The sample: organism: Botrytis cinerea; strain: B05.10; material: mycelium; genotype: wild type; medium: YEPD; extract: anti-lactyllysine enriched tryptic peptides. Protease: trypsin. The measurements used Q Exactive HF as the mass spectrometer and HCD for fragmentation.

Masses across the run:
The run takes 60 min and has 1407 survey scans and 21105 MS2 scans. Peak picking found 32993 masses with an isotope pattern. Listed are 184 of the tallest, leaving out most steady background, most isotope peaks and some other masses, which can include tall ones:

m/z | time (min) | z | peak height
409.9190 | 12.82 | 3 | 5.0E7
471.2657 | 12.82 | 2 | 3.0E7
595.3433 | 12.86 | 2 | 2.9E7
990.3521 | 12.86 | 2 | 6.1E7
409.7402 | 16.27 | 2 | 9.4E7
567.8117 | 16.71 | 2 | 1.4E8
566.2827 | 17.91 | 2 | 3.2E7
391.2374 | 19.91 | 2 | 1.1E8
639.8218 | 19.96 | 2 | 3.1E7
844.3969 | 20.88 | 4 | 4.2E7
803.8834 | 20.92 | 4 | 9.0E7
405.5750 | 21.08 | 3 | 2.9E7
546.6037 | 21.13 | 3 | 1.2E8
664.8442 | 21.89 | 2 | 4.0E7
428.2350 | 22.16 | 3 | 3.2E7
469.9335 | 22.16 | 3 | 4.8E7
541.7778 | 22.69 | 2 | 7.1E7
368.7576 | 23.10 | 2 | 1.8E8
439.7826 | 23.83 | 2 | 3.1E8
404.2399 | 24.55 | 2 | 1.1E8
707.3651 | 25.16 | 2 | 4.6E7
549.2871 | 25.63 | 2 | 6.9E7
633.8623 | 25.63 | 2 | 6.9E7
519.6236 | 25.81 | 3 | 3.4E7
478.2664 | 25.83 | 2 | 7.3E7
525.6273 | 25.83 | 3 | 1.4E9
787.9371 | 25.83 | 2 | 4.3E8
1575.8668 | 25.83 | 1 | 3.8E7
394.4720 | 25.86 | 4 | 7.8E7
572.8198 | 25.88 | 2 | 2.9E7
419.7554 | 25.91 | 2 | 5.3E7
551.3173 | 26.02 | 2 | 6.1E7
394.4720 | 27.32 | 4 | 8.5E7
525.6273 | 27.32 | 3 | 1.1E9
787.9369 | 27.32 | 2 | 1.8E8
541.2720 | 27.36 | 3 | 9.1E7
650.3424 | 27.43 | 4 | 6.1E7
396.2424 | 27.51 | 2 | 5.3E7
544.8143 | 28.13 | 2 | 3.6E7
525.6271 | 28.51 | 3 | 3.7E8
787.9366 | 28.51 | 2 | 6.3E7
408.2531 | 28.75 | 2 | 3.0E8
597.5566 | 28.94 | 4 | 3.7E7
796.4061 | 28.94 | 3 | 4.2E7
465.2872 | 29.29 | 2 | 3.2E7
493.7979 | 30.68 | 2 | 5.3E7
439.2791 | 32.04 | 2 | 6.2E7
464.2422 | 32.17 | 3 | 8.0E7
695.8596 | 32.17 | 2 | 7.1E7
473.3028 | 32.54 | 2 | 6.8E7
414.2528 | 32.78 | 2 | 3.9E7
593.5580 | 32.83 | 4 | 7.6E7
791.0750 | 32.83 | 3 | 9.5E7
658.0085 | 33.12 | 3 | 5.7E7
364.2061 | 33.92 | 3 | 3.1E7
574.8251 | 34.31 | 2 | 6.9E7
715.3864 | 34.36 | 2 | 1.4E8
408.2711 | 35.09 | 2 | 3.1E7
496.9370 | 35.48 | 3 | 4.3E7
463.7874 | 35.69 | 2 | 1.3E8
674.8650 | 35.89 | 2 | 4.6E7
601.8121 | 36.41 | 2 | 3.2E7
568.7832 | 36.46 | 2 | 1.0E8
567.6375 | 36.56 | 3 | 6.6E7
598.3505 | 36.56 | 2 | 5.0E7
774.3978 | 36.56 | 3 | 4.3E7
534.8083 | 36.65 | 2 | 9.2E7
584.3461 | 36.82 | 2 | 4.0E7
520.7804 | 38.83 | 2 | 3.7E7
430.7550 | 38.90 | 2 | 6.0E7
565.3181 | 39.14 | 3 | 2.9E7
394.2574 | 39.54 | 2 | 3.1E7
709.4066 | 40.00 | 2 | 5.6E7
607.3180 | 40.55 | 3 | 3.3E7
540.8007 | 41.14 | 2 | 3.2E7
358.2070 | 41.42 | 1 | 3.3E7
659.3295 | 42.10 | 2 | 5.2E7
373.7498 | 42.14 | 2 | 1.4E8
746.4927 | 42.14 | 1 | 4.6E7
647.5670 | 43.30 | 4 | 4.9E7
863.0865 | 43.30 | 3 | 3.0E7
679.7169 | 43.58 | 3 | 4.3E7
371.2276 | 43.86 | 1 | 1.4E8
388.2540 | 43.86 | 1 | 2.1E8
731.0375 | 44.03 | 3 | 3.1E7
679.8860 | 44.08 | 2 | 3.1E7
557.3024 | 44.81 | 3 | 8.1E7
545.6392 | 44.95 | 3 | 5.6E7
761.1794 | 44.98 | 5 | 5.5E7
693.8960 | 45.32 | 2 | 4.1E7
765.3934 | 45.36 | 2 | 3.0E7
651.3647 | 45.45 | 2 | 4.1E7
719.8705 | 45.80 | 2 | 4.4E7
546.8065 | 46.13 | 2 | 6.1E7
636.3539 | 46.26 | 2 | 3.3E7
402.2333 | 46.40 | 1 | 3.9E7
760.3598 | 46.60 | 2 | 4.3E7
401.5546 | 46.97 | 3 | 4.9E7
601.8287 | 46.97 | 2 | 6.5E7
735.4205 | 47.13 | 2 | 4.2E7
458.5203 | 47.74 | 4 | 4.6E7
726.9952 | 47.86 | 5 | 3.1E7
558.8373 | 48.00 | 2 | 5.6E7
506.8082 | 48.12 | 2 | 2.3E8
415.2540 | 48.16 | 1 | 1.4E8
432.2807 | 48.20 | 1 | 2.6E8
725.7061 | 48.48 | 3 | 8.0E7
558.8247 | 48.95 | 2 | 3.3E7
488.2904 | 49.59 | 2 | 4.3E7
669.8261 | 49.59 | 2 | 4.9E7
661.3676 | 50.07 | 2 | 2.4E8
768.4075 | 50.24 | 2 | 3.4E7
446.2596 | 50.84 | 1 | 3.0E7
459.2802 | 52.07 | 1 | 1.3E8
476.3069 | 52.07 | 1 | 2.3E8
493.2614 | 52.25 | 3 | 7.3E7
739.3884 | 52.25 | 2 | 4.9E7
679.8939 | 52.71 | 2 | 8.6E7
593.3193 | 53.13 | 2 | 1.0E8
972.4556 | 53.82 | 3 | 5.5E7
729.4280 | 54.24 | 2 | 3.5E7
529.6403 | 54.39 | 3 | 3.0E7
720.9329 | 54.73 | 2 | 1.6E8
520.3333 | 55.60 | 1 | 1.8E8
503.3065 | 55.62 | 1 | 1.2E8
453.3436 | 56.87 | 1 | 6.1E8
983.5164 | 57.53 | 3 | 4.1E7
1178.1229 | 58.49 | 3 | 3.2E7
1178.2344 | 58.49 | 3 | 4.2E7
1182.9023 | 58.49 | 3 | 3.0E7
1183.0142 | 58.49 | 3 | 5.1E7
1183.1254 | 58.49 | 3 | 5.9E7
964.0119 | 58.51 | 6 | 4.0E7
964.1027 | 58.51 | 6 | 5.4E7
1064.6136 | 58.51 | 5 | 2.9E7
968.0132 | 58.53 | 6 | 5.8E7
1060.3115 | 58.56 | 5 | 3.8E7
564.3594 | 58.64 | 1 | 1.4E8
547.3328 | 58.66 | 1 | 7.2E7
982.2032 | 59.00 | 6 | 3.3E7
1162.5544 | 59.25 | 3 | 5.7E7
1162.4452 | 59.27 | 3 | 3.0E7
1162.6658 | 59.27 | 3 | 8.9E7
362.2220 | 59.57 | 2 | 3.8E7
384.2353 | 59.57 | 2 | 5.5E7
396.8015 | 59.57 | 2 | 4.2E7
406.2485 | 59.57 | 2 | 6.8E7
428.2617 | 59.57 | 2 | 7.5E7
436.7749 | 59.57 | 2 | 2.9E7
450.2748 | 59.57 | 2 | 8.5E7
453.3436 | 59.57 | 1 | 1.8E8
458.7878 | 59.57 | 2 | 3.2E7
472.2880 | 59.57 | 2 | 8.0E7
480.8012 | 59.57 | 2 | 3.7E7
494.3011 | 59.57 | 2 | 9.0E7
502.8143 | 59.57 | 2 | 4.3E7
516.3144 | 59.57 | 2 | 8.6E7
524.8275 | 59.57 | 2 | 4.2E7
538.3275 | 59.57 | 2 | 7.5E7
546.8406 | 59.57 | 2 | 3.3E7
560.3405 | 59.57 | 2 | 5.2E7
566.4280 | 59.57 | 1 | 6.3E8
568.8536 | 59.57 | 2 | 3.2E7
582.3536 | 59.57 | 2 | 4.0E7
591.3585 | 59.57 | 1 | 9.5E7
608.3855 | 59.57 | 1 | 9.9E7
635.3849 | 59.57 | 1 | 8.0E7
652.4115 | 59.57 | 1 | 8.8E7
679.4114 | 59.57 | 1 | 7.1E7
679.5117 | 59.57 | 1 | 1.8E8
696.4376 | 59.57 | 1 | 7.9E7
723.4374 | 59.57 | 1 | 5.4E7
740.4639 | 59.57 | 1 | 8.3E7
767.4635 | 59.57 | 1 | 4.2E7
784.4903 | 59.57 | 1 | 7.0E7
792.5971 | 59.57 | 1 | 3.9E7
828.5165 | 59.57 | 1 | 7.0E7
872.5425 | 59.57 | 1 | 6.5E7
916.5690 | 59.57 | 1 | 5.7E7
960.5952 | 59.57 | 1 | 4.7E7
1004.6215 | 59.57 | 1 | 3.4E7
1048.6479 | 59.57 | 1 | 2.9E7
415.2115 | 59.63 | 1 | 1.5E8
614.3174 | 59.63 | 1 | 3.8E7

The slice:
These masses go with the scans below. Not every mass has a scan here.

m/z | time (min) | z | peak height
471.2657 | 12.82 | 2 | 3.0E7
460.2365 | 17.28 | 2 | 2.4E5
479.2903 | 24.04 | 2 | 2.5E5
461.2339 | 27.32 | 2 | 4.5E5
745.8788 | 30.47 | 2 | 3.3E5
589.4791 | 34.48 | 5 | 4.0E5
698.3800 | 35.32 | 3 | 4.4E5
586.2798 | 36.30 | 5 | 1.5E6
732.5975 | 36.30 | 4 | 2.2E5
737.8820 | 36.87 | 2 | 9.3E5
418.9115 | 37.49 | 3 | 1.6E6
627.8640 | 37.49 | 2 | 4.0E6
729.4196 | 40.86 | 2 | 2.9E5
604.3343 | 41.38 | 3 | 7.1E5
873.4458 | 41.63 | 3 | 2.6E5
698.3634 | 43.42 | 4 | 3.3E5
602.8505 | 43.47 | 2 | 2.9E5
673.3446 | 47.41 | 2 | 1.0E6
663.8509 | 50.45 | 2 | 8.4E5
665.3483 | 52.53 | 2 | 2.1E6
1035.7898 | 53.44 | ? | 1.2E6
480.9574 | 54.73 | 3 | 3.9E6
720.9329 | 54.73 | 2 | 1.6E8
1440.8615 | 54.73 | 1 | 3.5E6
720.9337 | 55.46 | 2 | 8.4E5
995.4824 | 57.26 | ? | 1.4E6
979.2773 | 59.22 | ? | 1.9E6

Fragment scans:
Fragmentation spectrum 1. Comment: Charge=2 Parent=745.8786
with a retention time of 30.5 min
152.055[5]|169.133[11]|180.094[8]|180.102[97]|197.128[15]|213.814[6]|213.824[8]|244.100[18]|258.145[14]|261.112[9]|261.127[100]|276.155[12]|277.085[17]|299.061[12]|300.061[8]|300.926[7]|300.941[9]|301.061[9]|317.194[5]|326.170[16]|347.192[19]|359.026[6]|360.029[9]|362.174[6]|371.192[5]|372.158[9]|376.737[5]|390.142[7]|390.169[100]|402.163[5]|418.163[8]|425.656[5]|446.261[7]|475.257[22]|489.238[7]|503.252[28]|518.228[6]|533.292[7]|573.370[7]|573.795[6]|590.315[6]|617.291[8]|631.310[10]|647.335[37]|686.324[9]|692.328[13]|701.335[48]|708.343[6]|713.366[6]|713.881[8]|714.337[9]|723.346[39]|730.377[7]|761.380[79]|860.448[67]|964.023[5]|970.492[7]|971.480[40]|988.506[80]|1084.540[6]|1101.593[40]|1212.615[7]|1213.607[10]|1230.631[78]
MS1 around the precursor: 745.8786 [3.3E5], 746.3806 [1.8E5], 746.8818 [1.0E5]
Annotated peaks:
y2: 276.155
y3: 347.192
y4: 446.261
y5: 533.292
y6: 590.315
y7: 647.335
y8: 761.380
y9: 860.448
y10: 988.506
y11: 1101.593
y12: 1230.631
b2: 261.127
b3: 390.169
b4: 503.252
b5: 631.310
b6: 730.377
y2-H2O: 258.145
y10-H2O: 970.492
y10-NH3: 971.480
y12-H2O: 1212.615
y12-NH3: 1213.607
b2-CH4SO: 197.128
b3-CH4SO: 326.170
b3-H2O: 372.158
a3: 362.174
a4: 475.257
parent-CH4SO(2+): 713.881
int(M[Oxidation]E): 277.085
int(EIQ): 371.192
int(M[Oxidation]EIQ): 518.228
Peptide candidates:
#1 LM[Oxidation]EIQVNGGSVAEK [0.99]

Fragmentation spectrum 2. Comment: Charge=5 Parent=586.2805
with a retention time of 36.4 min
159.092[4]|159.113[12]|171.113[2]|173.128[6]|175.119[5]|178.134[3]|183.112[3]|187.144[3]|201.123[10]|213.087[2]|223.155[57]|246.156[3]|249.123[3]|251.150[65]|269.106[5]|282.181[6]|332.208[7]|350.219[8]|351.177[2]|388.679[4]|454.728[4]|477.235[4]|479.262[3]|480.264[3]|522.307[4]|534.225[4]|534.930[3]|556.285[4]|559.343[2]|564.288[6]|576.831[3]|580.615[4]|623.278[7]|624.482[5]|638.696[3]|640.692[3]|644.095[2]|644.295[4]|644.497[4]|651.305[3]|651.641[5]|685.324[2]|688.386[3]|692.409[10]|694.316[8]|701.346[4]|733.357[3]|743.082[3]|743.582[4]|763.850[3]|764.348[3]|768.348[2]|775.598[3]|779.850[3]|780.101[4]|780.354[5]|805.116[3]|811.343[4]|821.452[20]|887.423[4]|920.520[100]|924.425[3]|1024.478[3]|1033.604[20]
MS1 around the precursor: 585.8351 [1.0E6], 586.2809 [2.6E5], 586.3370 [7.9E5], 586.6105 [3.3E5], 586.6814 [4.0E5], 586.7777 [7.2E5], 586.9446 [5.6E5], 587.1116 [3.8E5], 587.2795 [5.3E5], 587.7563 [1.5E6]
Annotated peaks:
y1: 175.119
y4: 564.288
y5: 701.346
y5(2+): 351.177
y6: 887.423
y11(2+): 733.357
y12(3+): 534.930
y13(3+): 580.615
y15(3+): 651.305
b2: 269.106
b5: 534.225
b7(2+): 388.679
W immonium: 159.092
y15(3+) 13C: 651.641
Peptide candidates:
#1 MHAGHIEVTPDHHGNIFFWHFQNR [0.90]

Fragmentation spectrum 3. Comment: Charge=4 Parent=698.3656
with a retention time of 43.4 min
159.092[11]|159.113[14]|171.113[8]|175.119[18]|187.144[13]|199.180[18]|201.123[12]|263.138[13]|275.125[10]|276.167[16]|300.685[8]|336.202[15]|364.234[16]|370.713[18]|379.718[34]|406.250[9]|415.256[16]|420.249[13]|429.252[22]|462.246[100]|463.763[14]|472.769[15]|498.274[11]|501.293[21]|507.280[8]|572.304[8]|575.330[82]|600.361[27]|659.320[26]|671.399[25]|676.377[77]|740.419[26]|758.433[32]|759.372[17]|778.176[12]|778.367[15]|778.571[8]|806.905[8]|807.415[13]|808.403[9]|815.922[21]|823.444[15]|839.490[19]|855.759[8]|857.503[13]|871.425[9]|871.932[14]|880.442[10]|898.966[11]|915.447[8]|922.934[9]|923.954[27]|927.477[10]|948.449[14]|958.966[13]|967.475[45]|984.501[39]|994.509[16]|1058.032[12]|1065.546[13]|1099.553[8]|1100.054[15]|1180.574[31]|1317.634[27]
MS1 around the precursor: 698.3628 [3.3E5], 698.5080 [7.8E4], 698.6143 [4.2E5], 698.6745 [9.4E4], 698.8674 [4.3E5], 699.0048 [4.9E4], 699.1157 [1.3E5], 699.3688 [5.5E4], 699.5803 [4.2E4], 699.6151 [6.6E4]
Annotated peaks:
y1: 175.119
y2: 276.167
y3: 462.246
y4: 575.330
y5: 676.377
y6: 823.444
y8: 994.509
y9: 1065.546
y10: 1180.574
y11: 1317.634
y11(2+): 659.320
y13(2+): 759.372
y14(2+): 815.922
y15(2+): 880.442
y16(2+): 923.954
y17(2+): 967.475
b3: 364.234
b4: 501.293
b5: 600.361
b5(2+): 300.685
b6: 671.399
b6(2+): 336.202
b7: 758.433
b7(2+): 379.718
b8: 857.503
b8(2+): 429.252
b9(2+): 472.769
b17(2+): 898.966
b18(2+): 927.477
b19(2+): 984.501
b20(2+): 1058.032
y15-NH3(2+): 871.932
y16-NH3(2+): 915.447
y17-NH3(2+): 958.966
b7-H2O: 740.419
b7-H2O(2+): 370.713
b8-H2O: 839.490
b8-H2O(2+): 420.249
b9-H2O(2+): 463.763
b10-H2O(2+): 507.280
b21-H2O(2+): 1099.553
b21-NH3(2+): 1100.054
a2: 199.180
int(VA): 171.113
int(LS): 201.123
int(HH): 275.125
W immonium: 159.092
Peptide candidates:
#1 LIHHVASVSSELSIHDAGNFTIWTR [0.99]

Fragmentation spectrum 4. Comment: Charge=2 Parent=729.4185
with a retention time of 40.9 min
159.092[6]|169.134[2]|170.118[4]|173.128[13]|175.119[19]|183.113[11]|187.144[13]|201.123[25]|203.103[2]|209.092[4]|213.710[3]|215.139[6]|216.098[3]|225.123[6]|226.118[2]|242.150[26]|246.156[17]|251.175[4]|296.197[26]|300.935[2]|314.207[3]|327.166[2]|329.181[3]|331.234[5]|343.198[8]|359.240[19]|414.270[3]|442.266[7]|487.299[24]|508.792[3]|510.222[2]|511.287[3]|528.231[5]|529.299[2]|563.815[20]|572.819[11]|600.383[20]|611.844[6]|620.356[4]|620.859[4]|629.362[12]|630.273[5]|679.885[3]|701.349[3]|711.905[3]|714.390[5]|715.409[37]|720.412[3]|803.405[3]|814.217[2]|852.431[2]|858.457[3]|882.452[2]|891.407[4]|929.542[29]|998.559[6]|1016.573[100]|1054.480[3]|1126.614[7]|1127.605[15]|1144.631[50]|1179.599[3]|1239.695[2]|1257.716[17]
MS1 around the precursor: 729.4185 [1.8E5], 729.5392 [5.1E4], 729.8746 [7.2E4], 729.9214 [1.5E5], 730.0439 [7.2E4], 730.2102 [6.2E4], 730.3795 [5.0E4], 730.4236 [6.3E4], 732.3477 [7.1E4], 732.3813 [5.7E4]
Annotated peaks:
y1: 175.119
y2: 246.156
y3: 359.240
y4: 487.299
y5: 600.383
y6: 715.409
y7: 929.542
y8: 1016.573
y8(2+): 508.792
y9: 1144.631
y9(2+): 572.819
y10: 1257.716
y10(2+): 629.362
y11(2+): 679.885
b2: 201.123
b3: 314.207
b4: 442.266
b5: 529.299
b7: 858.457
y8-H2O: 998.559
y9-H2O: 1126.614
y9-NH3: 1127.605
y9-H2O(2+): 563.815
y10-H2O: 1239.695
y10-H2O(2+): 620.356
b2-H2O: 183.113
b3-H2O: 296.197
b5-H2O: 511.287
a2: 173.128
a4: 414.270
parent-H2O(2+): 720.412
int(TI-CO): 187.144
int(TI): 215.139
int(QS): 216.098
int(IQ): 242.150
int(IQS): 329.181
int(TIQ): 343.198
y10-H2O(2+) 13C: 620.859
Peptide candidates:
#1 VTIQSK[hydroxyisobutyryl]DIQLAR [0.90]

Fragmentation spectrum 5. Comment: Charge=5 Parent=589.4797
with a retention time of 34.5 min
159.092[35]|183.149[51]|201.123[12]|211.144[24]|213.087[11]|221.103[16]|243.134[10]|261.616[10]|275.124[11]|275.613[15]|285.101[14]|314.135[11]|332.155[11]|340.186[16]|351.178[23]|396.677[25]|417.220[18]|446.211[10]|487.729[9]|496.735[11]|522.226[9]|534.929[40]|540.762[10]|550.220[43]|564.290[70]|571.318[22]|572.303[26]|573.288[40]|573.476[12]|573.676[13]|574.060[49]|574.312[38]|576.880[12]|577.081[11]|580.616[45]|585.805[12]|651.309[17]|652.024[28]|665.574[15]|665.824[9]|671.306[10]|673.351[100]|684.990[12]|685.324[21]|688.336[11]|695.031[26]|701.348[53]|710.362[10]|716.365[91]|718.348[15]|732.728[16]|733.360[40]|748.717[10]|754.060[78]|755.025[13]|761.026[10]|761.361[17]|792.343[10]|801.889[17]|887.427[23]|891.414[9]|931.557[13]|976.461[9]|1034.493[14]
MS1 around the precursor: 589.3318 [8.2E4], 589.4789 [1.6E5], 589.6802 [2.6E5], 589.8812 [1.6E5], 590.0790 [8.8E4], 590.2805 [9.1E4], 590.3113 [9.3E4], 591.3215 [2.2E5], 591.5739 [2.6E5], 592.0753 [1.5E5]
Against scan 2, this peptide measures about 16.00 Da heavier. Shared peaks include that scan's y4, y5, y5(2+), y6, y11(2+), y12(3+), y13(3+) and y15(3+). Moved by the same mass, divided by the ion's charge: scan 2's b2 to 285.101, b5 to 550.220, b7(2+) to 396.677.
Annotated peaks:
y3: 417.220
y4: 564.290
y5: 701.348
y5(2+): 351.178
y6: 887.427
y7: 1034.493
y11(2+): 733.360
y12(2+): 801.889
y12(3+): 534.929
y13(3+): 580.616
y15(2+): 976.461
y15(3+): 651.309
y16(3+): 684.990
y18(3+): 761.026
b2: 285.101
b5: 550.220
b5(2+): 275.613
b6(2+): 332.155
b7: 792.343
b7(2+): 396.677
b8: 891.414
b8(2+): 446.211
b9(2+): 496.735
b12(2+): 671.306
b2-CH4SO: 221.103
b9-H2O(2+): 487.729
a5: 522.226
int(TPD): 314.135
W immonium: 159.092
y16(3+) 13C: 685.324
y18(3+) 13C: 761.361
Peptide candidates:
#1 M[Oxidation]HAGHIEVTPDHHGNIFFWHFQNR [0.99]

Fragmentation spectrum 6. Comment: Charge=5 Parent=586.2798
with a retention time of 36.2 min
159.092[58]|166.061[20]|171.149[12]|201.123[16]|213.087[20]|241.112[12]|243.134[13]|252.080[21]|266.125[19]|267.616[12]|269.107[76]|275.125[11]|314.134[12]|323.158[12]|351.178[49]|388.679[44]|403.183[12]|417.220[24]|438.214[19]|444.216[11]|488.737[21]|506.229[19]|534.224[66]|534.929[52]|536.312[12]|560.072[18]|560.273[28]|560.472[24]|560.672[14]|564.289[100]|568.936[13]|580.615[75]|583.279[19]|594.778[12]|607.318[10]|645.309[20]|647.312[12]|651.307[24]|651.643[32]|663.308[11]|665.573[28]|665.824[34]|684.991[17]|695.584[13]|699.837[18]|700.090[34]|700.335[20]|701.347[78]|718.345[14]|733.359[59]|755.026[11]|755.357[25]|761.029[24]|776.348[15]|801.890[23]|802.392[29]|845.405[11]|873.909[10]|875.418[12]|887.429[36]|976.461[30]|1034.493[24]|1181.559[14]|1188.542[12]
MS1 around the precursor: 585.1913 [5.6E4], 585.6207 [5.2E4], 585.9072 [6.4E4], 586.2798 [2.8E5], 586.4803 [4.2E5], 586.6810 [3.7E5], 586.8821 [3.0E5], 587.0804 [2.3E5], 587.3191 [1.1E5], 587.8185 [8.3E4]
The same precursor as scan 2 and at about the same time. Shared peaks include scan 2's y4, y5, y5(2+), y6, y11(2+), y12(3+), y13(3+) and y15(3+).
Annotated peaks:
y3: 417.220
y4: 564.289
y5: 701.347
y5(2+): 351.178
y6: 887.429
y6(2+): 444.216
y7: 1034.493
y8: 1181.559
y11(2+): 733.359
y12(2+): 801.890
y12(3+): 534.929
y13(3+): 580.615
y15(3+): 651.307
y16(3+): 684.991
y18(3+): 761.029
y23(5+): 560.072
b2: 269.107
b5: 534.224
b5(2+): 267.616
b6: 647.312
b7: 776.348
b7(2+): 388.679
b8: 875.418
b8(2+): 438.214
b9: 976.461
b9(2+): 488.737
b11: 1188.542
b11(2+): 594.778
b12(2+): 663.308
b16(2+): 873.909
a2: 241.112
a5: 506.229
int(VT): 201.123
int(PD): 213.087
int(IE): 243.134
int(HAG): 266.125
int(HH): 275.125
int(TPD): 314.134
int(HAGH): 403.183
W immonium: 159.092
y23(5+) 13C: 560.273
y23(5+) 13C2: 560.472
y23(5+) 13C3: 560.672
y15(3+) 13C: 651.643
y12(2+) 13C: 802.392
Peptide candidates:
#1 MHAGHIEVTPDHHGNIFFWHFQNR [0.99]

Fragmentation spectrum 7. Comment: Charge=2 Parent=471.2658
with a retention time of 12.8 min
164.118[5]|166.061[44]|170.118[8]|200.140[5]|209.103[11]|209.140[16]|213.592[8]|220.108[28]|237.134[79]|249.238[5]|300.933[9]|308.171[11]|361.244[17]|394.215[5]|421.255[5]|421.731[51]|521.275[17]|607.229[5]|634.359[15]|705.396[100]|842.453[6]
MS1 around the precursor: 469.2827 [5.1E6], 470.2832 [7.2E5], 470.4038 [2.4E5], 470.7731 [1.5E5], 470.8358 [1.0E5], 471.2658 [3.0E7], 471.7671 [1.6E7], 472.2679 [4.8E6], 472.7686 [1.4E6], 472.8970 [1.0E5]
Annotated peaks:
y2: 361.244
y3: 521.275
y4: 634.359
y5: 705.396
y6: 842.453
y6(2+): 421.731
b2: 237.134
b3: 308.171
b4: 421.255
a2: 209.140
int(HA): 209.103
Peptide candidates:
#1 VHALC[Carbamidomethyl]K[hydroxyisobutyryl]K [0.85]

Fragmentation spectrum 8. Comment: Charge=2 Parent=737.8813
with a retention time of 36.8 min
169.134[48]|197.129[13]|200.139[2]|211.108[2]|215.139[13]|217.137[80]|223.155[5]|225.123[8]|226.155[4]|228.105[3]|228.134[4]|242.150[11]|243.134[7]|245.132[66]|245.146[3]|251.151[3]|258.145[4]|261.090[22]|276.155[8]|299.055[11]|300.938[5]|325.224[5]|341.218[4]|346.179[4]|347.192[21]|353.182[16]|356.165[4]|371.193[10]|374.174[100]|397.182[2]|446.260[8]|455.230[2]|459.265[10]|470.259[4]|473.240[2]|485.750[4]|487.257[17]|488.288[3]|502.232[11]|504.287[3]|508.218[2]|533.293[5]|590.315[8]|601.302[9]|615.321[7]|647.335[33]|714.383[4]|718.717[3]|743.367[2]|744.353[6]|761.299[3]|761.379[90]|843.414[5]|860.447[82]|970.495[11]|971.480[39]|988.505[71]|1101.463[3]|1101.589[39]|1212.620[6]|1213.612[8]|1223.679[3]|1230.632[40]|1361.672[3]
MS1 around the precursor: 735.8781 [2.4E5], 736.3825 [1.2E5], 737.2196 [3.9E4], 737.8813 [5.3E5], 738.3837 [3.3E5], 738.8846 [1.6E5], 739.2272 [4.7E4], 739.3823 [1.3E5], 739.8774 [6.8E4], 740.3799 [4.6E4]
Against scan 1, this peptide measures about 15.99 Da lighter. Recurring here: that scan's y5, y6, y7, y8, y9, y10, y11 and y12. Shifted by that mass: that scan's b2 to 245.132, b3 to 374.174, b4 to 487.257, b5 to 615.321, b6 to 714.383.
Annotated peaks:
y2: 276.155
y3: 347.192
y4: 446.260
y5: 533.293
y6: 590.315
y7: 647.335
y8: 761.379
y9: 860.447
y10: 988.505
y11: 1101.589
y12: 1230.632
y13: 1361.672
b2: 245.132
b3: 374.174
b4: 487.257
b5: 615.321
b6: 714.383
y2-H2O: 258.145
y8-H2O: 743.367
y8-NH3: 744.353
y9-NH3: 843.414
y10-H2O: 970.495
y10-NH3: 971.480
y10-H2O(2+): 485.750
y12-H2O: 1212.620
y12-NH3: 1213.612
b3-H2O: 356.165
a2: 217.137
a3: 346.179
a4: 459.265
int(QV-CO): 200.139
int(EI-CO): 215.139
int(EI-H2O): 225.123
int(QV): 228.134
int(IQ): 242.150
int(EI): 243.134
int(ME): 261.090
int(IQV): 341.218
int(EIQ-H2O): 353.182
int(EIQ): 371.193
int(EIQV): 470.259
int(MEIQ): 502.232
Peptide candidates:
#1 LMEIQVNGGSVAEK [0.99]

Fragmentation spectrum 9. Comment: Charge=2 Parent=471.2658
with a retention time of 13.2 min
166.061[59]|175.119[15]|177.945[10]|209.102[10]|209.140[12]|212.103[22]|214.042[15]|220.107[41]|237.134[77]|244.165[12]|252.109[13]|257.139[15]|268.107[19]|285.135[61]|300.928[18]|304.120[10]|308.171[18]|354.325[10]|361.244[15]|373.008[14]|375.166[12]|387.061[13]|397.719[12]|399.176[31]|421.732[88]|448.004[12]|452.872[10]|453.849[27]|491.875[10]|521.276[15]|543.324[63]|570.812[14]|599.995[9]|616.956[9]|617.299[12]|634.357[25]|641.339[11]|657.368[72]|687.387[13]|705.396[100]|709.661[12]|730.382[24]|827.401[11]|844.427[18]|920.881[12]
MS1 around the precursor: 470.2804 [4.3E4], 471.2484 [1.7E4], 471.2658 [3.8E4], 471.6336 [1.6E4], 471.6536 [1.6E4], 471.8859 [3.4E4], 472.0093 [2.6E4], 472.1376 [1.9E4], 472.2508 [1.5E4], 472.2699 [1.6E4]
The same precursor as scan 7 and at about the same time. Recurring here: scan 7's b2, b3, y2, y3, y4, y5 and y6(2+).
Annotated peaks:
y2: 361.244
y3: 521.276
y4: 634.357
y5: 705.396
y6(2+): 421.732
b2: 237.134
b3: 308.171
a2: 209.140
Peptide candidates:
#1 VHALC[Carbamidomethyl]K[hydroxyisobutyryl]K [0.65]
#2 VHALC[Carbamidomethyl]KK[hydroxyisobutyryl] [0.25]
The fragments leave the site open.

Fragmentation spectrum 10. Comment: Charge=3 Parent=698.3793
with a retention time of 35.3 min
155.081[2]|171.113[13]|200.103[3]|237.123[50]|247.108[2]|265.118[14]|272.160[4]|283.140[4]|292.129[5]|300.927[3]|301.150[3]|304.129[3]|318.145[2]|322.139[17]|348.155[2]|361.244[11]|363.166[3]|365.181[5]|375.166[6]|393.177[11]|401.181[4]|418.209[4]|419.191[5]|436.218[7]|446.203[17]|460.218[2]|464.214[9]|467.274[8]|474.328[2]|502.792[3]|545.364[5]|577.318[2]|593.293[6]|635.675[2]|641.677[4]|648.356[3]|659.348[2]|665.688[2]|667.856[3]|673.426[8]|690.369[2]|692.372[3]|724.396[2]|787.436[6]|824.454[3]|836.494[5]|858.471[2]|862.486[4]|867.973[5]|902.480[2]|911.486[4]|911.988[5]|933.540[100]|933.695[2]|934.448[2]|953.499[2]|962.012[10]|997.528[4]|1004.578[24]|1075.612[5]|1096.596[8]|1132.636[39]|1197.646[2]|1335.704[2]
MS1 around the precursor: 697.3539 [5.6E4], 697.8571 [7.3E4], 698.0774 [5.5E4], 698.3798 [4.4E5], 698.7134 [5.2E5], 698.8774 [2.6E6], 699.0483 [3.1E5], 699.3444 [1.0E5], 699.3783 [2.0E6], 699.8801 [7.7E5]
Annotated peaks:
y2: 361.244
y4: 577.318
y5: 648.356
y7: 862.486
y9: 1096.596
y10: 1197.646
y11(2+): 667.856
y12(2+): 724.396
y14(2+): 824.454
y15(2+): 867.973
y16(2+): 911.486
y17(2+): 962.012
y17(3+): 641.677
b2: 171.113
b3: 272.160
b10: 997.528
y11-NH3(2+): 659.348
y16-H2O(2+): 902.480
y17-NH3(2+): 953.499
parent-H2O(3+): 692.372
y16(2+) 13C: 911.988
Peptide candidates:
#1 VATSSSLLHTPHTLASEK[hydroxyisobutyryl]K [0.50]
#2 VATSSSLIHTPHTLASEK[hydroxyisobutyryl]K [0.25]
#3 VATSSSLLHTPHTLASEKK[hydroxyisobutyryl] [0.10]

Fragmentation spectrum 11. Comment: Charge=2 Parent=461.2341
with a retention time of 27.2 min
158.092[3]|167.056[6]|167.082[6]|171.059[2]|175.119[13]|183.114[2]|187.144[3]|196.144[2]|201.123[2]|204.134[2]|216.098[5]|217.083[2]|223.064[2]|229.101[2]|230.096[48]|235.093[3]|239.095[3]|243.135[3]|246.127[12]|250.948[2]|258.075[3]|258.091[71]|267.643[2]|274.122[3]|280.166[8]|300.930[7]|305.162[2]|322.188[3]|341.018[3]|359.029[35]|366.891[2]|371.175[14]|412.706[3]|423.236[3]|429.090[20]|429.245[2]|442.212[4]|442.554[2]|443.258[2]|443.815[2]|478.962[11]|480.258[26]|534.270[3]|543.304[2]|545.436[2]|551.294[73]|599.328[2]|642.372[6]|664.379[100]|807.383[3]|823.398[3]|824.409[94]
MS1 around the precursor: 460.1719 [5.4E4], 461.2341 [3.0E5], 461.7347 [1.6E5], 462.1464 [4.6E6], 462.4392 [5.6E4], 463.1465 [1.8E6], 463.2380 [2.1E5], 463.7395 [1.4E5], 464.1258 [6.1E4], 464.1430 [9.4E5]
Annotated peaks:
y1: 175.119
y2: 322.188
y3: 423.236
y4: 480.258
y5: 551.294
y6: 664.379
y7: 824.409
y7(2+): 412.706
b2: 258.091
b3: 371.175
b4: 442.212
y1-NH3: 158.092
y2-NH3: 305.162
y5-NH3: 534.270
y7-NH3: 807.383
a2: 230.096
int(C[Carbamidomethyl]L-CO): 246.127
int(C[Carbamidomethyl]L): 274.122
Peptide candidates:
#1 PC[Carbamidomethyl]LAGTFR [0.99]

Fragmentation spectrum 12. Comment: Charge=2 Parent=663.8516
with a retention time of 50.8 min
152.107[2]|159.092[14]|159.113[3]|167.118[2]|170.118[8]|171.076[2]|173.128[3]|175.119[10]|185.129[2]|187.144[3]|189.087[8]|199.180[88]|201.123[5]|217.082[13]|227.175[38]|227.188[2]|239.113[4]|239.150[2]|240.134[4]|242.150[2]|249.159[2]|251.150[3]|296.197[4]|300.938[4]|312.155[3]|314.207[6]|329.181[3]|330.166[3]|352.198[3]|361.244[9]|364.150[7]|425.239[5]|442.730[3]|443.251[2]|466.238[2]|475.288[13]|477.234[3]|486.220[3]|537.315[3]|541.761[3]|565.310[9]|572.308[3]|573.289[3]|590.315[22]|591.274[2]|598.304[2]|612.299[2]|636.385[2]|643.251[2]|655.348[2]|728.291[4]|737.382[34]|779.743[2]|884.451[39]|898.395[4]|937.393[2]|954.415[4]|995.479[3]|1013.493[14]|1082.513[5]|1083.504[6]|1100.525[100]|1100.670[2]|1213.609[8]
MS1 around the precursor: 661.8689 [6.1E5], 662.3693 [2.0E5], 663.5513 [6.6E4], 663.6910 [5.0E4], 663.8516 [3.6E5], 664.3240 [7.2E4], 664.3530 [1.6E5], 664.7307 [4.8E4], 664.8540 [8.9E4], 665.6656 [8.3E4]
Annotated peaks:
y2: 361.244
y3: 475.288
y6: 884.451
y6(2+): 442.730
y7: 1013.493
y8: 1100.525
y9: 1213.609
b2: 227.175
b3: 314.207
b4: 443.251
b5: 590.315
b6: 737.382
y4-NH3: 573.289
y7-H2O: 995.479
y8-H2O: 1082.513
y8-NH3: 1083.504
y8-H2O(2+): 541.761
y9-H2O(2+): 598.304
b3-H2O: 296.197
b4-H2O: 425.239
b5-H2O: 572.308
a2: 199.180
int(LS-CO): 173.128
int(SE-CO): 189.087
int(LS): 201.123
int(SE): 217.082
int(LSE-H2O): 312.155
int(NK[hydroxyisobutyryl]): 329.181
int(LSE): 330.166
int(SEF): 364.150
int(LSEF): 477.234
int(FDNK[hydroxyisobutyryl]): 591.274
Peptide candidates:
#1 LLSEFFDNK[hydroxyisobutyryl]K [0.80]
#2 LLSEFFDNKK[hydroxyisobutyryl] [0.10]
The fragments leave the site open.

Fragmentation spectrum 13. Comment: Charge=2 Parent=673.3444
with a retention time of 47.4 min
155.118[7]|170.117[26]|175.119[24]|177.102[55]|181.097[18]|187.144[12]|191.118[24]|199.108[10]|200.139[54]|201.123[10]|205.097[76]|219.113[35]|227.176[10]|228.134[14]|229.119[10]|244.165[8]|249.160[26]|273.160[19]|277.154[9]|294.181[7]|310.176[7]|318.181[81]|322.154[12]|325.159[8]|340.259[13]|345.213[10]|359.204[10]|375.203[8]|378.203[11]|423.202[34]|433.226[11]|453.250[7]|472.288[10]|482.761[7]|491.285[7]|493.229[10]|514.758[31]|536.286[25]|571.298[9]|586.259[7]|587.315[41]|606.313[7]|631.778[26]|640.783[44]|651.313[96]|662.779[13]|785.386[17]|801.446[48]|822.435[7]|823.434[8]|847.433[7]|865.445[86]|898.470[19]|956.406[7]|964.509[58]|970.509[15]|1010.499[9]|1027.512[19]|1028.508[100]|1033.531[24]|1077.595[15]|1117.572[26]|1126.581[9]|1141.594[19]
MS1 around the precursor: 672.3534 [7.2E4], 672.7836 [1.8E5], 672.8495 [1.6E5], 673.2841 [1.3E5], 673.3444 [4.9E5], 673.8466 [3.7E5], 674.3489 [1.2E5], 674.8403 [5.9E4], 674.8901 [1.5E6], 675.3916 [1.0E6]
Annotated peaks:
y1: 175.119
y2: 322.154
y3: 423.202
y4: 536.286
y5: 651.313
y6: 865.445
y6(2+): 433.226
y7: 1028.508
y7(2+): 514.758
y8: 1141.594
y8(2+): 571.298
b2: 205.097
b3: 318.181
y3-CH4SO: 359.204
y4-CH4SO: 472.288
y5-CH4SO: 587.315
y6-CH4SO: 801.446
y6-H2O: 847.433
y7-CH4SO: 964.509
y7-H2O: 1010.499
y7-CH4SO(2+): 482.761
y8-CH4SO: 1077.595
a2: 177.102
int(DI-CO): 201.123
int(DI): 229.119
int(LY-CO): 249.160
int(LY): 277.154
int(YK[hydroxyisobutyryl]): 378.203
int(LYK[hydroxyisobutyryl]): 491.285
int(YK[hydroxyisobutyryl]D): 493.229
int(LYK[hydroxyisobutyryl]D): 606.313
Peptide candidates:
#1 GFLYK[hydroxyisobutyryl]DITM[Oxidation]R [0.90]

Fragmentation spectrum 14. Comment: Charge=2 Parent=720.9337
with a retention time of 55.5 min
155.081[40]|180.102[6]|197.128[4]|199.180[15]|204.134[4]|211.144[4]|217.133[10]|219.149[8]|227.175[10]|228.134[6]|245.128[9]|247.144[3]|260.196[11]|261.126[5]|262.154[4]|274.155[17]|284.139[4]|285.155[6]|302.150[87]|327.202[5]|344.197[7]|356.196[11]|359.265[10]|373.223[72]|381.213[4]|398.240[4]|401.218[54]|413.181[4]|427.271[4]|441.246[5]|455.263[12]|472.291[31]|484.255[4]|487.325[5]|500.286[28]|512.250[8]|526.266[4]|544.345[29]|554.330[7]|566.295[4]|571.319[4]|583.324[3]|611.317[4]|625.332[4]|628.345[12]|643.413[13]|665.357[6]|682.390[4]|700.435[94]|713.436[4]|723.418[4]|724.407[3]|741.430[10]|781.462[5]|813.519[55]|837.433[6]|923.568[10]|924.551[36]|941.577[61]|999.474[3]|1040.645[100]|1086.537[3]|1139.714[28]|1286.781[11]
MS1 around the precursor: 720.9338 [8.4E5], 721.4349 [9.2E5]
Annotated peaks:
y2: 260.196
y3: 359.265
y4: 487.325
y5: 544.345
y6: 643.413
y7: 700.435
y8: 813.519
y9: 941.577
y10: 1040.645
y11: 1139.714
y12: 1286.781
b2: 155.081
b3: 302.150
b4: 401.218
b5: 500.286
b6: 628.345
b7: 741.430
y9-NH3: 924.551
b3-H2O: 284.139
b6-NH3: 611.317
b7-H2O: 723.418
b7-NH3: 724.407
a3: 274.155
a4: 373.223
a5: 472.291
a7: 713.436
int(PF-CO): 217.133
int(FV-CO): 219.149
int(VQ): 228.134
int(PF): 245.128
int(FV): 247.144
int(VGQ): 285.155
int(VVQ): 327.202
int(PFV): 344.197
int(VQIG): 398.240
int(PFVVQ): 571.319
Peptide candidates:
#1 GPFVVQIGVGQVIK [0.99]

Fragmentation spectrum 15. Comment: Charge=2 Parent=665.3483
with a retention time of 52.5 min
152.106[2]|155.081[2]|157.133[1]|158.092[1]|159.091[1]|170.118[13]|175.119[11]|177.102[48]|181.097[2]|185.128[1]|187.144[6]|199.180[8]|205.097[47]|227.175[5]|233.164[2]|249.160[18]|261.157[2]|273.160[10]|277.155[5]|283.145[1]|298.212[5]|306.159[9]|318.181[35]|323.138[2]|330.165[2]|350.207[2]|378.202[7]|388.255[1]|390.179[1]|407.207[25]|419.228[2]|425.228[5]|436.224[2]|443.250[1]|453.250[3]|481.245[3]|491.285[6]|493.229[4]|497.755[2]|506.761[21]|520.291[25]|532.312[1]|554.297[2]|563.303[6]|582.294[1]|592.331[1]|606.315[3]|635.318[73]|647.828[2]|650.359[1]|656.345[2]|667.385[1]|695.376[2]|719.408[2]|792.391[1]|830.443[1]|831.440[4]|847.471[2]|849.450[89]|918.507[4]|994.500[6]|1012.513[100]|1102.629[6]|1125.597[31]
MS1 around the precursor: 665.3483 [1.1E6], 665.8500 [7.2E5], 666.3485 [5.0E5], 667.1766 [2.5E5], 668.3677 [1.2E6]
Relative to scan 13, the neutral mass is about 15.99 Da lighter. Recurring here: scan 13's b2, b3 and y1. Moved by the same mass: that scan's y2 to 306.159, y3 to 407.207, y4 to 520.291, y5 to 635.318, y6 to 849.450.
Annotated peaks:
y1: 175.119
y2: 306.159
y3: 407.207
y4: 520.291
y5: 635.318
y6: 849.450
y6(2+): 425.228
y7: 1012.513
y7(2+): 506.761
y8: 1125.597
y8(2+): 563.303
b2: 205.097
b3: 318.181
b4: 481.245
b5: 695.376
y1-NH3: 158.092
y3-NH3: 390.179
y6-H2O: 831.440
y7-H2O: 994.500
y7-H2O(2+): 497.755
y8-H2O(2+): 554.297
b6-H2O: 792.391
a2: 177.102
a4: 453.250
a5: 667.385
parent-H2O(2+): 656.345
int(LY-CO): 249.160
int(LY): 277.155
int(K[hydroxyisobutyryl]D): 330.165
int(YK[hydroxyisobutyryl]-CO): 350.207
int(YK[hydroxyisobutyryl]): 378.202
int(K[hydroxyisobutyryl]DI): 443.250
int(LYK[hydroxyisobutyryl]): 491.285
int(YK[hydroxyisobutyryl]D): 493.229
int(LYK[hydroxyisobutyryl]D): 606.315
Peptide candidates:
#1 GFLYK[hydroxyisobutyryl]DITMR [0.90]

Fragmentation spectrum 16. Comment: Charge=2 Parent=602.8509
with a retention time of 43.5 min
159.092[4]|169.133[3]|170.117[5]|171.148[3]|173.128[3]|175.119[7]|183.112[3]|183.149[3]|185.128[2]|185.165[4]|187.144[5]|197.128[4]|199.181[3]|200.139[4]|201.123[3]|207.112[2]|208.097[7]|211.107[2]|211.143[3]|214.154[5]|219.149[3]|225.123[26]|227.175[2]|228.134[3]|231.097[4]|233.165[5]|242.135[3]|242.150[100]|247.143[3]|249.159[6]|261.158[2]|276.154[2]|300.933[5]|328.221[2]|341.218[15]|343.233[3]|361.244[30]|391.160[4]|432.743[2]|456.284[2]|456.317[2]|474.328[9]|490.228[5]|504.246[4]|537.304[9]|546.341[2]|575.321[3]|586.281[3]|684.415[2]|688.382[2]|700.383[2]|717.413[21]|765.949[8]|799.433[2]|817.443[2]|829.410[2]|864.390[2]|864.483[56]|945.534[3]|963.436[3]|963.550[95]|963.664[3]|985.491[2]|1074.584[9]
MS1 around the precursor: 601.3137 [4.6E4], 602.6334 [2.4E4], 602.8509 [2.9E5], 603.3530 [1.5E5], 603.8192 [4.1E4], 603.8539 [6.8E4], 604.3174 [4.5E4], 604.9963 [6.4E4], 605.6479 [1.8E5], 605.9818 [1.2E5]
Annotated peaks:
y2: 361.244
y3: 474.328
y5: 717.413
y6: 864.483
y6(2+): 432.743
y7: 963.550
b2: 242.150
b3: 341.218
y2-H2O: 343.233
y3-H2O: 456.317
y5-NH3: 700.383
y7-H2O: 945.534
y8-NH3: 1074.584
y8-H2O(2+): 537.304
b2-NH3: 225.123
b5-NH3: 586.281
a2: 214.154
int(QV-CO): 200.139
int(VF-CO): 219.149
int(QV): 228.134
int(VF): 247.143
int(FDQ): 391.160
int(QVFD): 490.228
int(FDQI): 504.246
Peptide candidates:
#1 LQVFDQIKK[hydroxyisobutyryl] [0.55]
#2 LQVFDQIK[hydroxyisobutyryl]K [0.35]
The fragments leave the site open.

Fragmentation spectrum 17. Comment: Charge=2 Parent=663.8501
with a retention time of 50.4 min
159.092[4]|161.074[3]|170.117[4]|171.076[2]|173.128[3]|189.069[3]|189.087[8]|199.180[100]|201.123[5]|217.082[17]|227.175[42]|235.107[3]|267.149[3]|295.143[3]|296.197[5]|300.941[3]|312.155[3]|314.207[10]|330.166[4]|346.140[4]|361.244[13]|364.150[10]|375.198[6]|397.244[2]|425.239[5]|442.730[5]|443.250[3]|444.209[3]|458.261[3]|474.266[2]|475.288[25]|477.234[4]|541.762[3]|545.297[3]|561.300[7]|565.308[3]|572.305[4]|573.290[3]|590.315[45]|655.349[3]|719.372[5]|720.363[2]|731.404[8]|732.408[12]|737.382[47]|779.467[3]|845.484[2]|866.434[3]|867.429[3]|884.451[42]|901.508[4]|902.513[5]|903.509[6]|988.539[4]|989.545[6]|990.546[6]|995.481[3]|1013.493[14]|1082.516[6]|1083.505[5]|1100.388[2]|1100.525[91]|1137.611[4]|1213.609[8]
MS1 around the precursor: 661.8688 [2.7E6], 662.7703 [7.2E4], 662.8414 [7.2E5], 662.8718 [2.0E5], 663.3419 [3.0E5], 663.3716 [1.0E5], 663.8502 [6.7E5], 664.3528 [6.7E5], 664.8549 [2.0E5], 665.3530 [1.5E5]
Annotated peaks:
y2: 361.244
y3: 475.288
y6: 884.451
y6(2+): 442.730
y7: 1013.493
y8: 1100.525
y9: 1213.609
b2: 227.175
b3: 314.207
b4: 443.250
b5: 590.315
b6: 737.382
y3-NH3: 458.261
y4-NH3: 573.290
y6-H2O: 866.434
y6-NH3: 867.429
y7-H2O: 995.481
y8-H2O: 1082.516
y8-NH3: 1083.505
y8-H2O(2+): 541.762
b3-H2O: 296.197
b4-H2O: 425.239
b5-H2O: 572.305
b6-H2O: 719.372
a2: 199.180
int(LS-CO): 173.128
int(SE-CO): 189.087
int(LS): 201.123
int(SE): 217.082
int(FF-CO): 267.149
int(FF): 295.143
int(LSE-H2O): 312.155
int(LSE): 330.166
int(SEF-H2O): 346.140
int(SEF): 364.150
int(DNK[hydroxyisobutyryl]): 444.209
int(LSEF): 477.234
Peptide candidates:
#1 LLSEFFDNK[hydroxyisobutyryl]K [0.80]
#2 LLSEFFDNKK[hydroxyisobutyryl] [0.10]
The fragments leave the site open.

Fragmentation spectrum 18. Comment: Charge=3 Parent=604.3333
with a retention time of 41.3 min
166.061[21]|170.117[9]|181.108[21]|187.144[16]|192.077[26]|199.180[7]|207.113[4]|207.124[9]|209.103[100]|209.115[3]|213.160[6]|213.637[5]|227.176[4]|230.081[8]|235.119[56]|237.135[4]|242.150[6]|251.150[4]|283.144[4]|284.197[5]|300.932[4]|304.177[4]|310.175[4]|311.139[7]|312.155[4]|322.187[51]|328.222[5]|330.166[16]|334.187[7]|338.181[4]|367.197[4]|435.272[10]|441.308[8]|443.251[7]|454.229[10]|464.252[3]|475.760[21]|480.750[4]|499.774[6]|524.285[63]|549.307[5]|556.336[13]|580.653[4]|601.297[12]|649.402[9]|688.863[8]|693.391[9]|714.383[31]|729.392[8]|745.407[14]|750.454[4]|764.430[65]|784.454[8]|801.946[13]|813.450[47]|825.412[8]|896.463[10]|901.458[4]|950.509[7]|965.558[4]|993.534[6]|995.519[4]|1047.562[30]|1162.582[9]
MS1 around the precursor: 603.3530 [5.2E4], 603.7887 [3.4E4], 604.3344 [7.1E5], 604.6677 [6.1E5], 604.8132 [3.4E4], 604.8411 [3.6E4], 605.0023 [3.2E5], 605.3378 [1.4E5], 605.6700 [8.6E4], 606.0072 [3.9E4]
Annotated peaks:
y2: 310.175
y3: 367.197
y4: 454.229
y5: 601.297
y6: 714.383
y7: 813.450
y8: 950.509
y8(2+): 475.760
y9: 1047.562
y9(2+): 524.285
y10: 1162.582
y11(2+): 688.863
y12(2+): 745.407
y13(2+): 801.946
y14(3+): 580.653
b2: 209.103
b3: 322.187
b4: 435.272
b5: 649.402
b6: 764.430
b8(2+): 499.774
b9(2+): 549.307
b3-H2O: 304.177
a2: 181.108
int(LL-CO): 199.180
int(PH-CO): 207.124
int(VI): 213.160
int(LL): 227.176
int(PH): 235.119
int(HV): 237.135
int(HL): 251.150
int(LK[hydroxyisobutyryl]): 328.222
int(K[hydroxyisobutyryl]D): 330.166
int(PHV): 334.187
int(LLK[hydroxyisobutyryl]): 441.308
int(LK[hydroxyisobutyryl]D): 443.251
int(LLK[hydroxyisobutyryl]D): 556.336
Peptide candidates:
#1 AHLLK[hydroxyisobutyryl]DPHVIFSGYK [0.90]

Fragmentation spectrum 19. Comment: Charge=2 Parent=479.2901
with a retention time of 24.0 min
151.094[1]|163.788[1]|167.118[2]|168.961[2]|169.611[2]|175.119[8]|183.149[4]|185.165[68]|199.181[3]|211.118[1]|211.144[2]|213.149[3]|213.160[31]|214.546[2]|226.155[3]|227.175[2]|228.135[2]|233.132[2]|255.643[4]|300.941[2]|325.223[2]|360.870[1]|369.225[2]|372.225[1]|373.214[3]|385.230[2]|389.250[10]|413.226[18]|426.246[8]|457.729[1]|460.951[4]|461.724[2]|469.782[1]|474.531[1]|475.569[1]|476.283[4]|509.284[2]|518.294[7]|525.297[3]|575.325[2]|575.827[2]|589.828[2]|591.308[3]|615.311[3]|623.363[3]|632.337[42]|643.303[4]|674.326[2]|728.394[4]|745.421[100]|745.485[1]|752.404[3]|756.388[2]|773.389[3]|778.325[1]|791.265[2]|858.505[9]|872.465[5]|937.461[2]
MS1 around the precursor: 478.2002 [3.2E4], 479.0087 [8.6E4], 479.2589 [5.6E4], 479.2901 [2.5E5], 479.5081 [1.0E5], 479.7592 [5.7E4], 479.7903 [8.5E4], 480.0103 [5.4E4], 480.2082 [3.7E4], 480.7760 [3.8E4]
Annotated peaks:
y1: 175.119
y2: 389.250
y3: 518.294
y4: 632.337
y5: 745.421
y5(2+): 373.214
y6: 858.505
b2: 213.160
y2-NH3: 372.225
y4-NH3: 615.311
y5-NH3: 728.394
a2: 185.165
int(II-CO): 199.181
int(II): 227.175
int(IN): 228.135
Peptide candidates:
#1 VIINEK[hydroxyisobutyryl]R [0.90]

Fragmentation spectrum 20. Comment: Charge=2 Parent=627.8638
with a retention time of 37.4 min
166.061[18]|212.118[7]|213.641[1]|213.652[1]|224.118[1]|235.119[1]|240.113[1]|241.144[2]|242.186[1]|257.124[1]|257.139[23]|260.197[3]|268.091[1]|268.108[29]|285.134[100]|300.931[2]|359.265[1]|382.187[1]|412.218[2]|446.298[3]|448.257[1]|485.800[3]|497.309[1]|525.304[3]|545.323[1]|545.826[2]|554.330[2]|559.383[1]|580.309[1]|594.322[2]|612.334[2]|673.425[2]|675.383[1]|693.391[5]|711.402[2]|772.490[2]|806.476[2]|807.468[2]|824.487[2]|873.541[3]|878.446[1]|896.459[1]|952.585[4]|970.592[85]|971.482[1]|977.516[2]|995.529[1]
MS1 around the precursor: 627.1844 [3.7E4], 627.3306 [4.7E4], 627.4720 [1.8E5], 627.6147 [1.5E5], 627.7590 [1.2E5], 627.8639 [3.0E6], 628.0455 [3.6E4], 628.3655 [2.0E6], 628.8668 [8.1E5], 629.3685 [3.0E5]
Annotated peaks:
y2: 260.197
y3: 359.265
y4: 446.298
y5: 559.383
y6: 673.425
y7: 772.490
y8: 873.541
y9: 970.592
y9(2+): 485.800
y10(2+): 554.330
b2: 285.134
b3: 382.187
b8: 896.459
b9: 995.529
y2-H2O: 242.186
y9-H2O: 952.585
y10-H2O(2+): 545.323
b8-H2O: 878.446
b9-H2O: 977.516
a2: 257.139
int(HP): 235.119
int(PTVN): 412.218
int(PTVNL): 525.304
int(PTVNLS): 612.334
Peptide candidates:
#1 FHPTVNLSVLK [0.99]

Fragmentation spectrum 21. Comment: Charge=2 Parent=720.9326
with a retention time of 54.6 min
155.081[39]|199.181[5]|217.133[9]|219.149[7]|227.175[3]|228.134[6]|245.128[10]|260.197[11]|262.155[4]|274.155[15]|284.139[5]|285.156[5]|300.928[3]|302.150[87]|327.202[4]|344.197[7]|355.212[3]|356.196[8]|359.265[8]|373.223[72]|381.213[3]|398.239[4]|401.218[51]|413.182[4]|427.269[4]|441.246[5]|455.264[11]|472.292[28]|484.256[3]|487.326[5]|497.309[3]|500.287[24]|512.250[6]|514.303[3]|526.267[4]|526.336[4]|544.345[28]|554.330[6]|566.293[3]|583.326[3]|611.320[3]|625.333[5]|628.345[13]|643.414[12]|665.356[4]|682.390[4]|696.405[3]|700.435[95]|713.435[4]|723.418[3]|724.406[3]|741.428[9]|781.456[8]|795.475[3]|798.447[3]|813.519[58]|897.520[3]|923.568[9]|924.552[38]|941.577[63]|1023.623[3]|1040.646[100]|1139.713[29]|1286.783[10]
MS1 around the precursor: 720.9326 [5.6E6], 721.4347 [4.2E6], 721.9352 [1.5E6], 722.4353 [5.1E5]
The same precursor as scan 14. Shared peaks include scan 14's y5, y6, y7, y8, y9, y10, y11 and y12.
Annotated peaks:
y2: 260.197
y3: 359.265
y4: 487.326
y5: 544.345
y6: 643.414
y7: 700.435
y8: 813.519
y9: 941.577
y10: 1040.646
y11: 1139.713
y12: 1286.783
b2: 155.081
b3: 302.150
b4: 401.218
b5: 500.287
b6: 628.345
b7: 741.428
b8: 798.447
b9: 897.520
y9-NH3: 924.552
y10-NH3: 1023.623
b3-H2O: 284.139
b6-NH3: 611.320
b7-H2O: 723.418
b7-NH3: 724.406
a3: 274.155
a4: 373.223
a5: 472.292
a7: 713.435
int(PF-CO): 217.133
int(VQ): 228.134
int(PF): 245.128
int(VGQ): 285.156
int(VVQ): 327.202
int(PFV): 344.197
int(VQIG): 398.239
Peptide candidates:
#1 GPFVVQIGVGQVIK [0.99]

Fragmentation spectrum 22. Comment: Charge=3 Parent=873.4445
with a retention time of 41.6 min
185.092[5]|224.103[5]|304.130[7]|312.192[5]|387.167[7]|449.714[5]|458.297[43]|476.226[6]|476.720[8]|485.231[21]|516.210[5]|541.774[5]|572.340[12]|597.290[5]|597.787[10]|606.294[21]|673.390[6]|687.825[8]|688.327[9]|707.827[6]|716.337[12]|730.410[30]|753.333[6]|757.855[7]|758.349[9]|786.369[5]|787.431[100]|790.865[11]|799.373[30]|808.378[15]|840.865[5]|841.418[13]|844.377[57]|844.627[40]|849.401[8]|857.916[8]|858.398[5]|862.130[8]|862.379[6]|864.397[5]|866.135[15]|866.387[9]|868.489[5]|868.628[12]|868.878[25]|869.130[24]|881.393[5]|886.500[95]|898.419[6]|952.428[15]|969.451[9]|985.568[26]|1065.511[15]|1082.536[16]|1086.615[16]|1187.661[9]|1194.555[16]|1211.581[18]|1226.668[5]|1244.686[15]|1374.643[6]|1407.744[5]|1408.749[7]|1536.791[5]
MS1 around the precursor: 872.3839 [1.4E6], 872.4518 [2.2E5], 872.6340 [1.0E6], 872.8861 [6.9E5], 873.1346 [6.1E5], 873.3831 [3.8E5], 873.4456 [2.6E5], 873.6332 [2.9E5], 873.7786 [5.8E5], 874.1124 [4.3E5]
Annotated peaks:
y3: 458.297
y4: 572.340
y5: 673.390
y6: 730.410
y7: 787.431
y8: 886.500
y9: 985.568
y10: 1086.615
y11: 1187.661
y12: 1244.686
y13: 1407.744
y14: 1536.791
b8: 898.419
b8(2+): 449.714
b9: 969.451
b9(2+): 485.231
b10: 1082.536
b10(2+): 541.774
b11: 1211.581
b11(2+): 606.294
b12: 1374.643
b12(2+): 687.825
b13(2+): 716.337
y8-H2O: 868.489
y12-H2O: 1226.668
b7-NH3: 753.333
b8-NH3: 881.393
b9-NH3: 952.428
b9-H2O(2+): 476.226
b9-NH3(2+): 476.720
b10-NH3: 1065.511
b11-NH3: 1194.555
b11-H2O(2+): 597.290
b11-NH3(2+): 597.787
b13-NH3(2+): 707.827
b14-H2O(2+): 757.855
b14-NH3(2+): 758.349
b15-H2O(2+): 808.378
b16-H2O(2+): 857.916
b16-NH3(2+): 858.398
int(PK[hydroxyisobutyryl]): 312.192
b12(2+) 13C: 688.327
y13 13C: 1408.749
Peptide candidates:
#1 QGTFHAQQAIEYGTTVVGGTNPK[hydroxyisobutyryl]K [0.90]

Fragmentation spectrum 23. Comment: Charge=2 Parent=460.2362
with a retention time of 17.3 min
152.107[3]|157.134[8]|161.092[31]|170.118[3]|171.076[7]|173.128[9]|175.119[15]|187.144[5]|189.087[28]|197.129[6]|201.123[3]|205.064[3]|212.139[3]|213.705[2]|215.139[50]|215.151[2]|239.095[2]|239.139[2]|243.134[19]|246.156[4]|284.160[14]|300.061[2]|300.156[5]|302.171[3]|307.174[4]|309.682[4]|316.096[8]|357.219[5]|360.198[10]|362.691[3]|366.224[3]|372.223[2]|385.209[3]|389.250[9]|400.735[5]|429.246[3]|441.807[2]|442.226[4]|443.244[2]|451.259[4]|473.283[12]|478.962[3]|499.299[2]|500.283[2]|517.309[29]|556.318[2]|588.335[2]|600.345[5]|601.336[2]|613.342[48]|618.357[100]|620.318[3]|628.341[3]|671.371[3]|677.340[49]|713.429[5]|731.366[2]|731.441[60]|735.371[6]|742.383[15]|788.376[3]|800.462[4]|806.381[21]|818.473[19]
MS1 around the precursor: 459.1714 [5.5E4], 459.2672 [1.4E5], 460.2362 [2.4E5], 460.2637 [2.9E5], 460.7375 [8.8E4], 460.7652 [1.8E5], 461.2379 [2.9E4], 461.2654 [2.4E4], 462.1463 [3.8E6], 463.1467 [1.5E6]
Annotated peaks:
y1: 175.119
y2: 246.156
y3: 360.198
y4: 473.283
y5: 620.318
y6: 677.340
y7: 806.381
b2: 243.134
b3: 300.156
y5-CH4SO: 556.318
y6-CH4SO: 613.342
y7-CH4SO: 742.383
y7-H2O: 788.376
a2: 215.139
Peptide candidates:
#1 LEGM[Oxidation]LNAR [0.99]

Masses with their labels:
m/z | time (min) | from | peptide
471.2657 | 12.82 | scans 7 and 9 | VHALC[Carbamidomethyl]K[hydroxyisobutyryl]K
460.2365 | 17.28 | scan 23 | LEGM[Oxidation]LNAR
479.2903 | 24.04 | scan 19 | VIINEK[hydroxyisobutyryl]R
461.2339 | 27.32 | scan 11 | PC[Carbamidomethyl]LAGTFR
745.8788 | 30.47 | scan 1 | LM[Oxidation]EIQVNGGSVAEK
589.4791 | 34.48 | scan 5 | M[Oxidation]HAGHIEVTPDHHGNIFFWHFQNR
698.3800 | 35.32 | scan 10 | VATSSSLLHTPHTLASEK[hydroxyisobutyryl]K (site uncertain)
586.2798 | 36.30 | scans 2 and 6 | MHAGHIEVTPDHHGNIFFWHFQNR
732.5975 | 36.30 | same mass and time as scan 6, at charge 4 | MHAGHIEVTPDHHGNIFFWHFQNR
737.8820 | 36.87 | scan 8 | LMEIQVNGGSVAEK
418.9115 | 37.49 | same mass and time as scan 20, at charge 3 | FHPTVNLSVLK
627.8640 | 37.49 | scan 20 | FHPTVNLSVLK
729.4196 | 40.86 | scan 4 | VTIQSK[hydroxyisobutyryl]DIQLAR
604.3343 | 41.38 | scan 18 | AHLLK[hydroxyisobutyryl]DPHVIFSGYK
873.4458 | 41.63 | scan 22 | QGTFHAQQAIEYGTTVVGGTNPK[hydroxyisobutyryl]K
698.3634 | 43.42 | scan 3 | LIHHVASVSSELSIHDAGNFTIWTR
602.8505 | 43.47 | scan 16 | LQVFDQIKK[hydroxyisobutyryl] (site uncertain)
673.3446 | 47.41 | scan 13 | GFLYK[hydroxyisobutyryl]DITM[Oxidation]R
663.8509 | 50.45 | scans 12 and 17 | LLSEFFDNK[hydroxyisobutyryl]K (site uncertain)
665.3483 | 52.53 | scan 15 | GFLYK[hydroxyisobutyryl]DITMR
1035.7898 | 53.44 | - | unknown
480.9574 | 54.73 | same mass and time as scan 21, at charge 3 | GPFVVQIGVGQVIK
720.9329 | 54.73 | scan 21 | GPFVVQIGVGQVIK
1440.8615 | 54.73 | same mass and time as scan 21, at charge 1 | GPFVVQIGVGQVIK
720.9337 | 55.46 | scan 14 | GPFVVQIGVGQVIK
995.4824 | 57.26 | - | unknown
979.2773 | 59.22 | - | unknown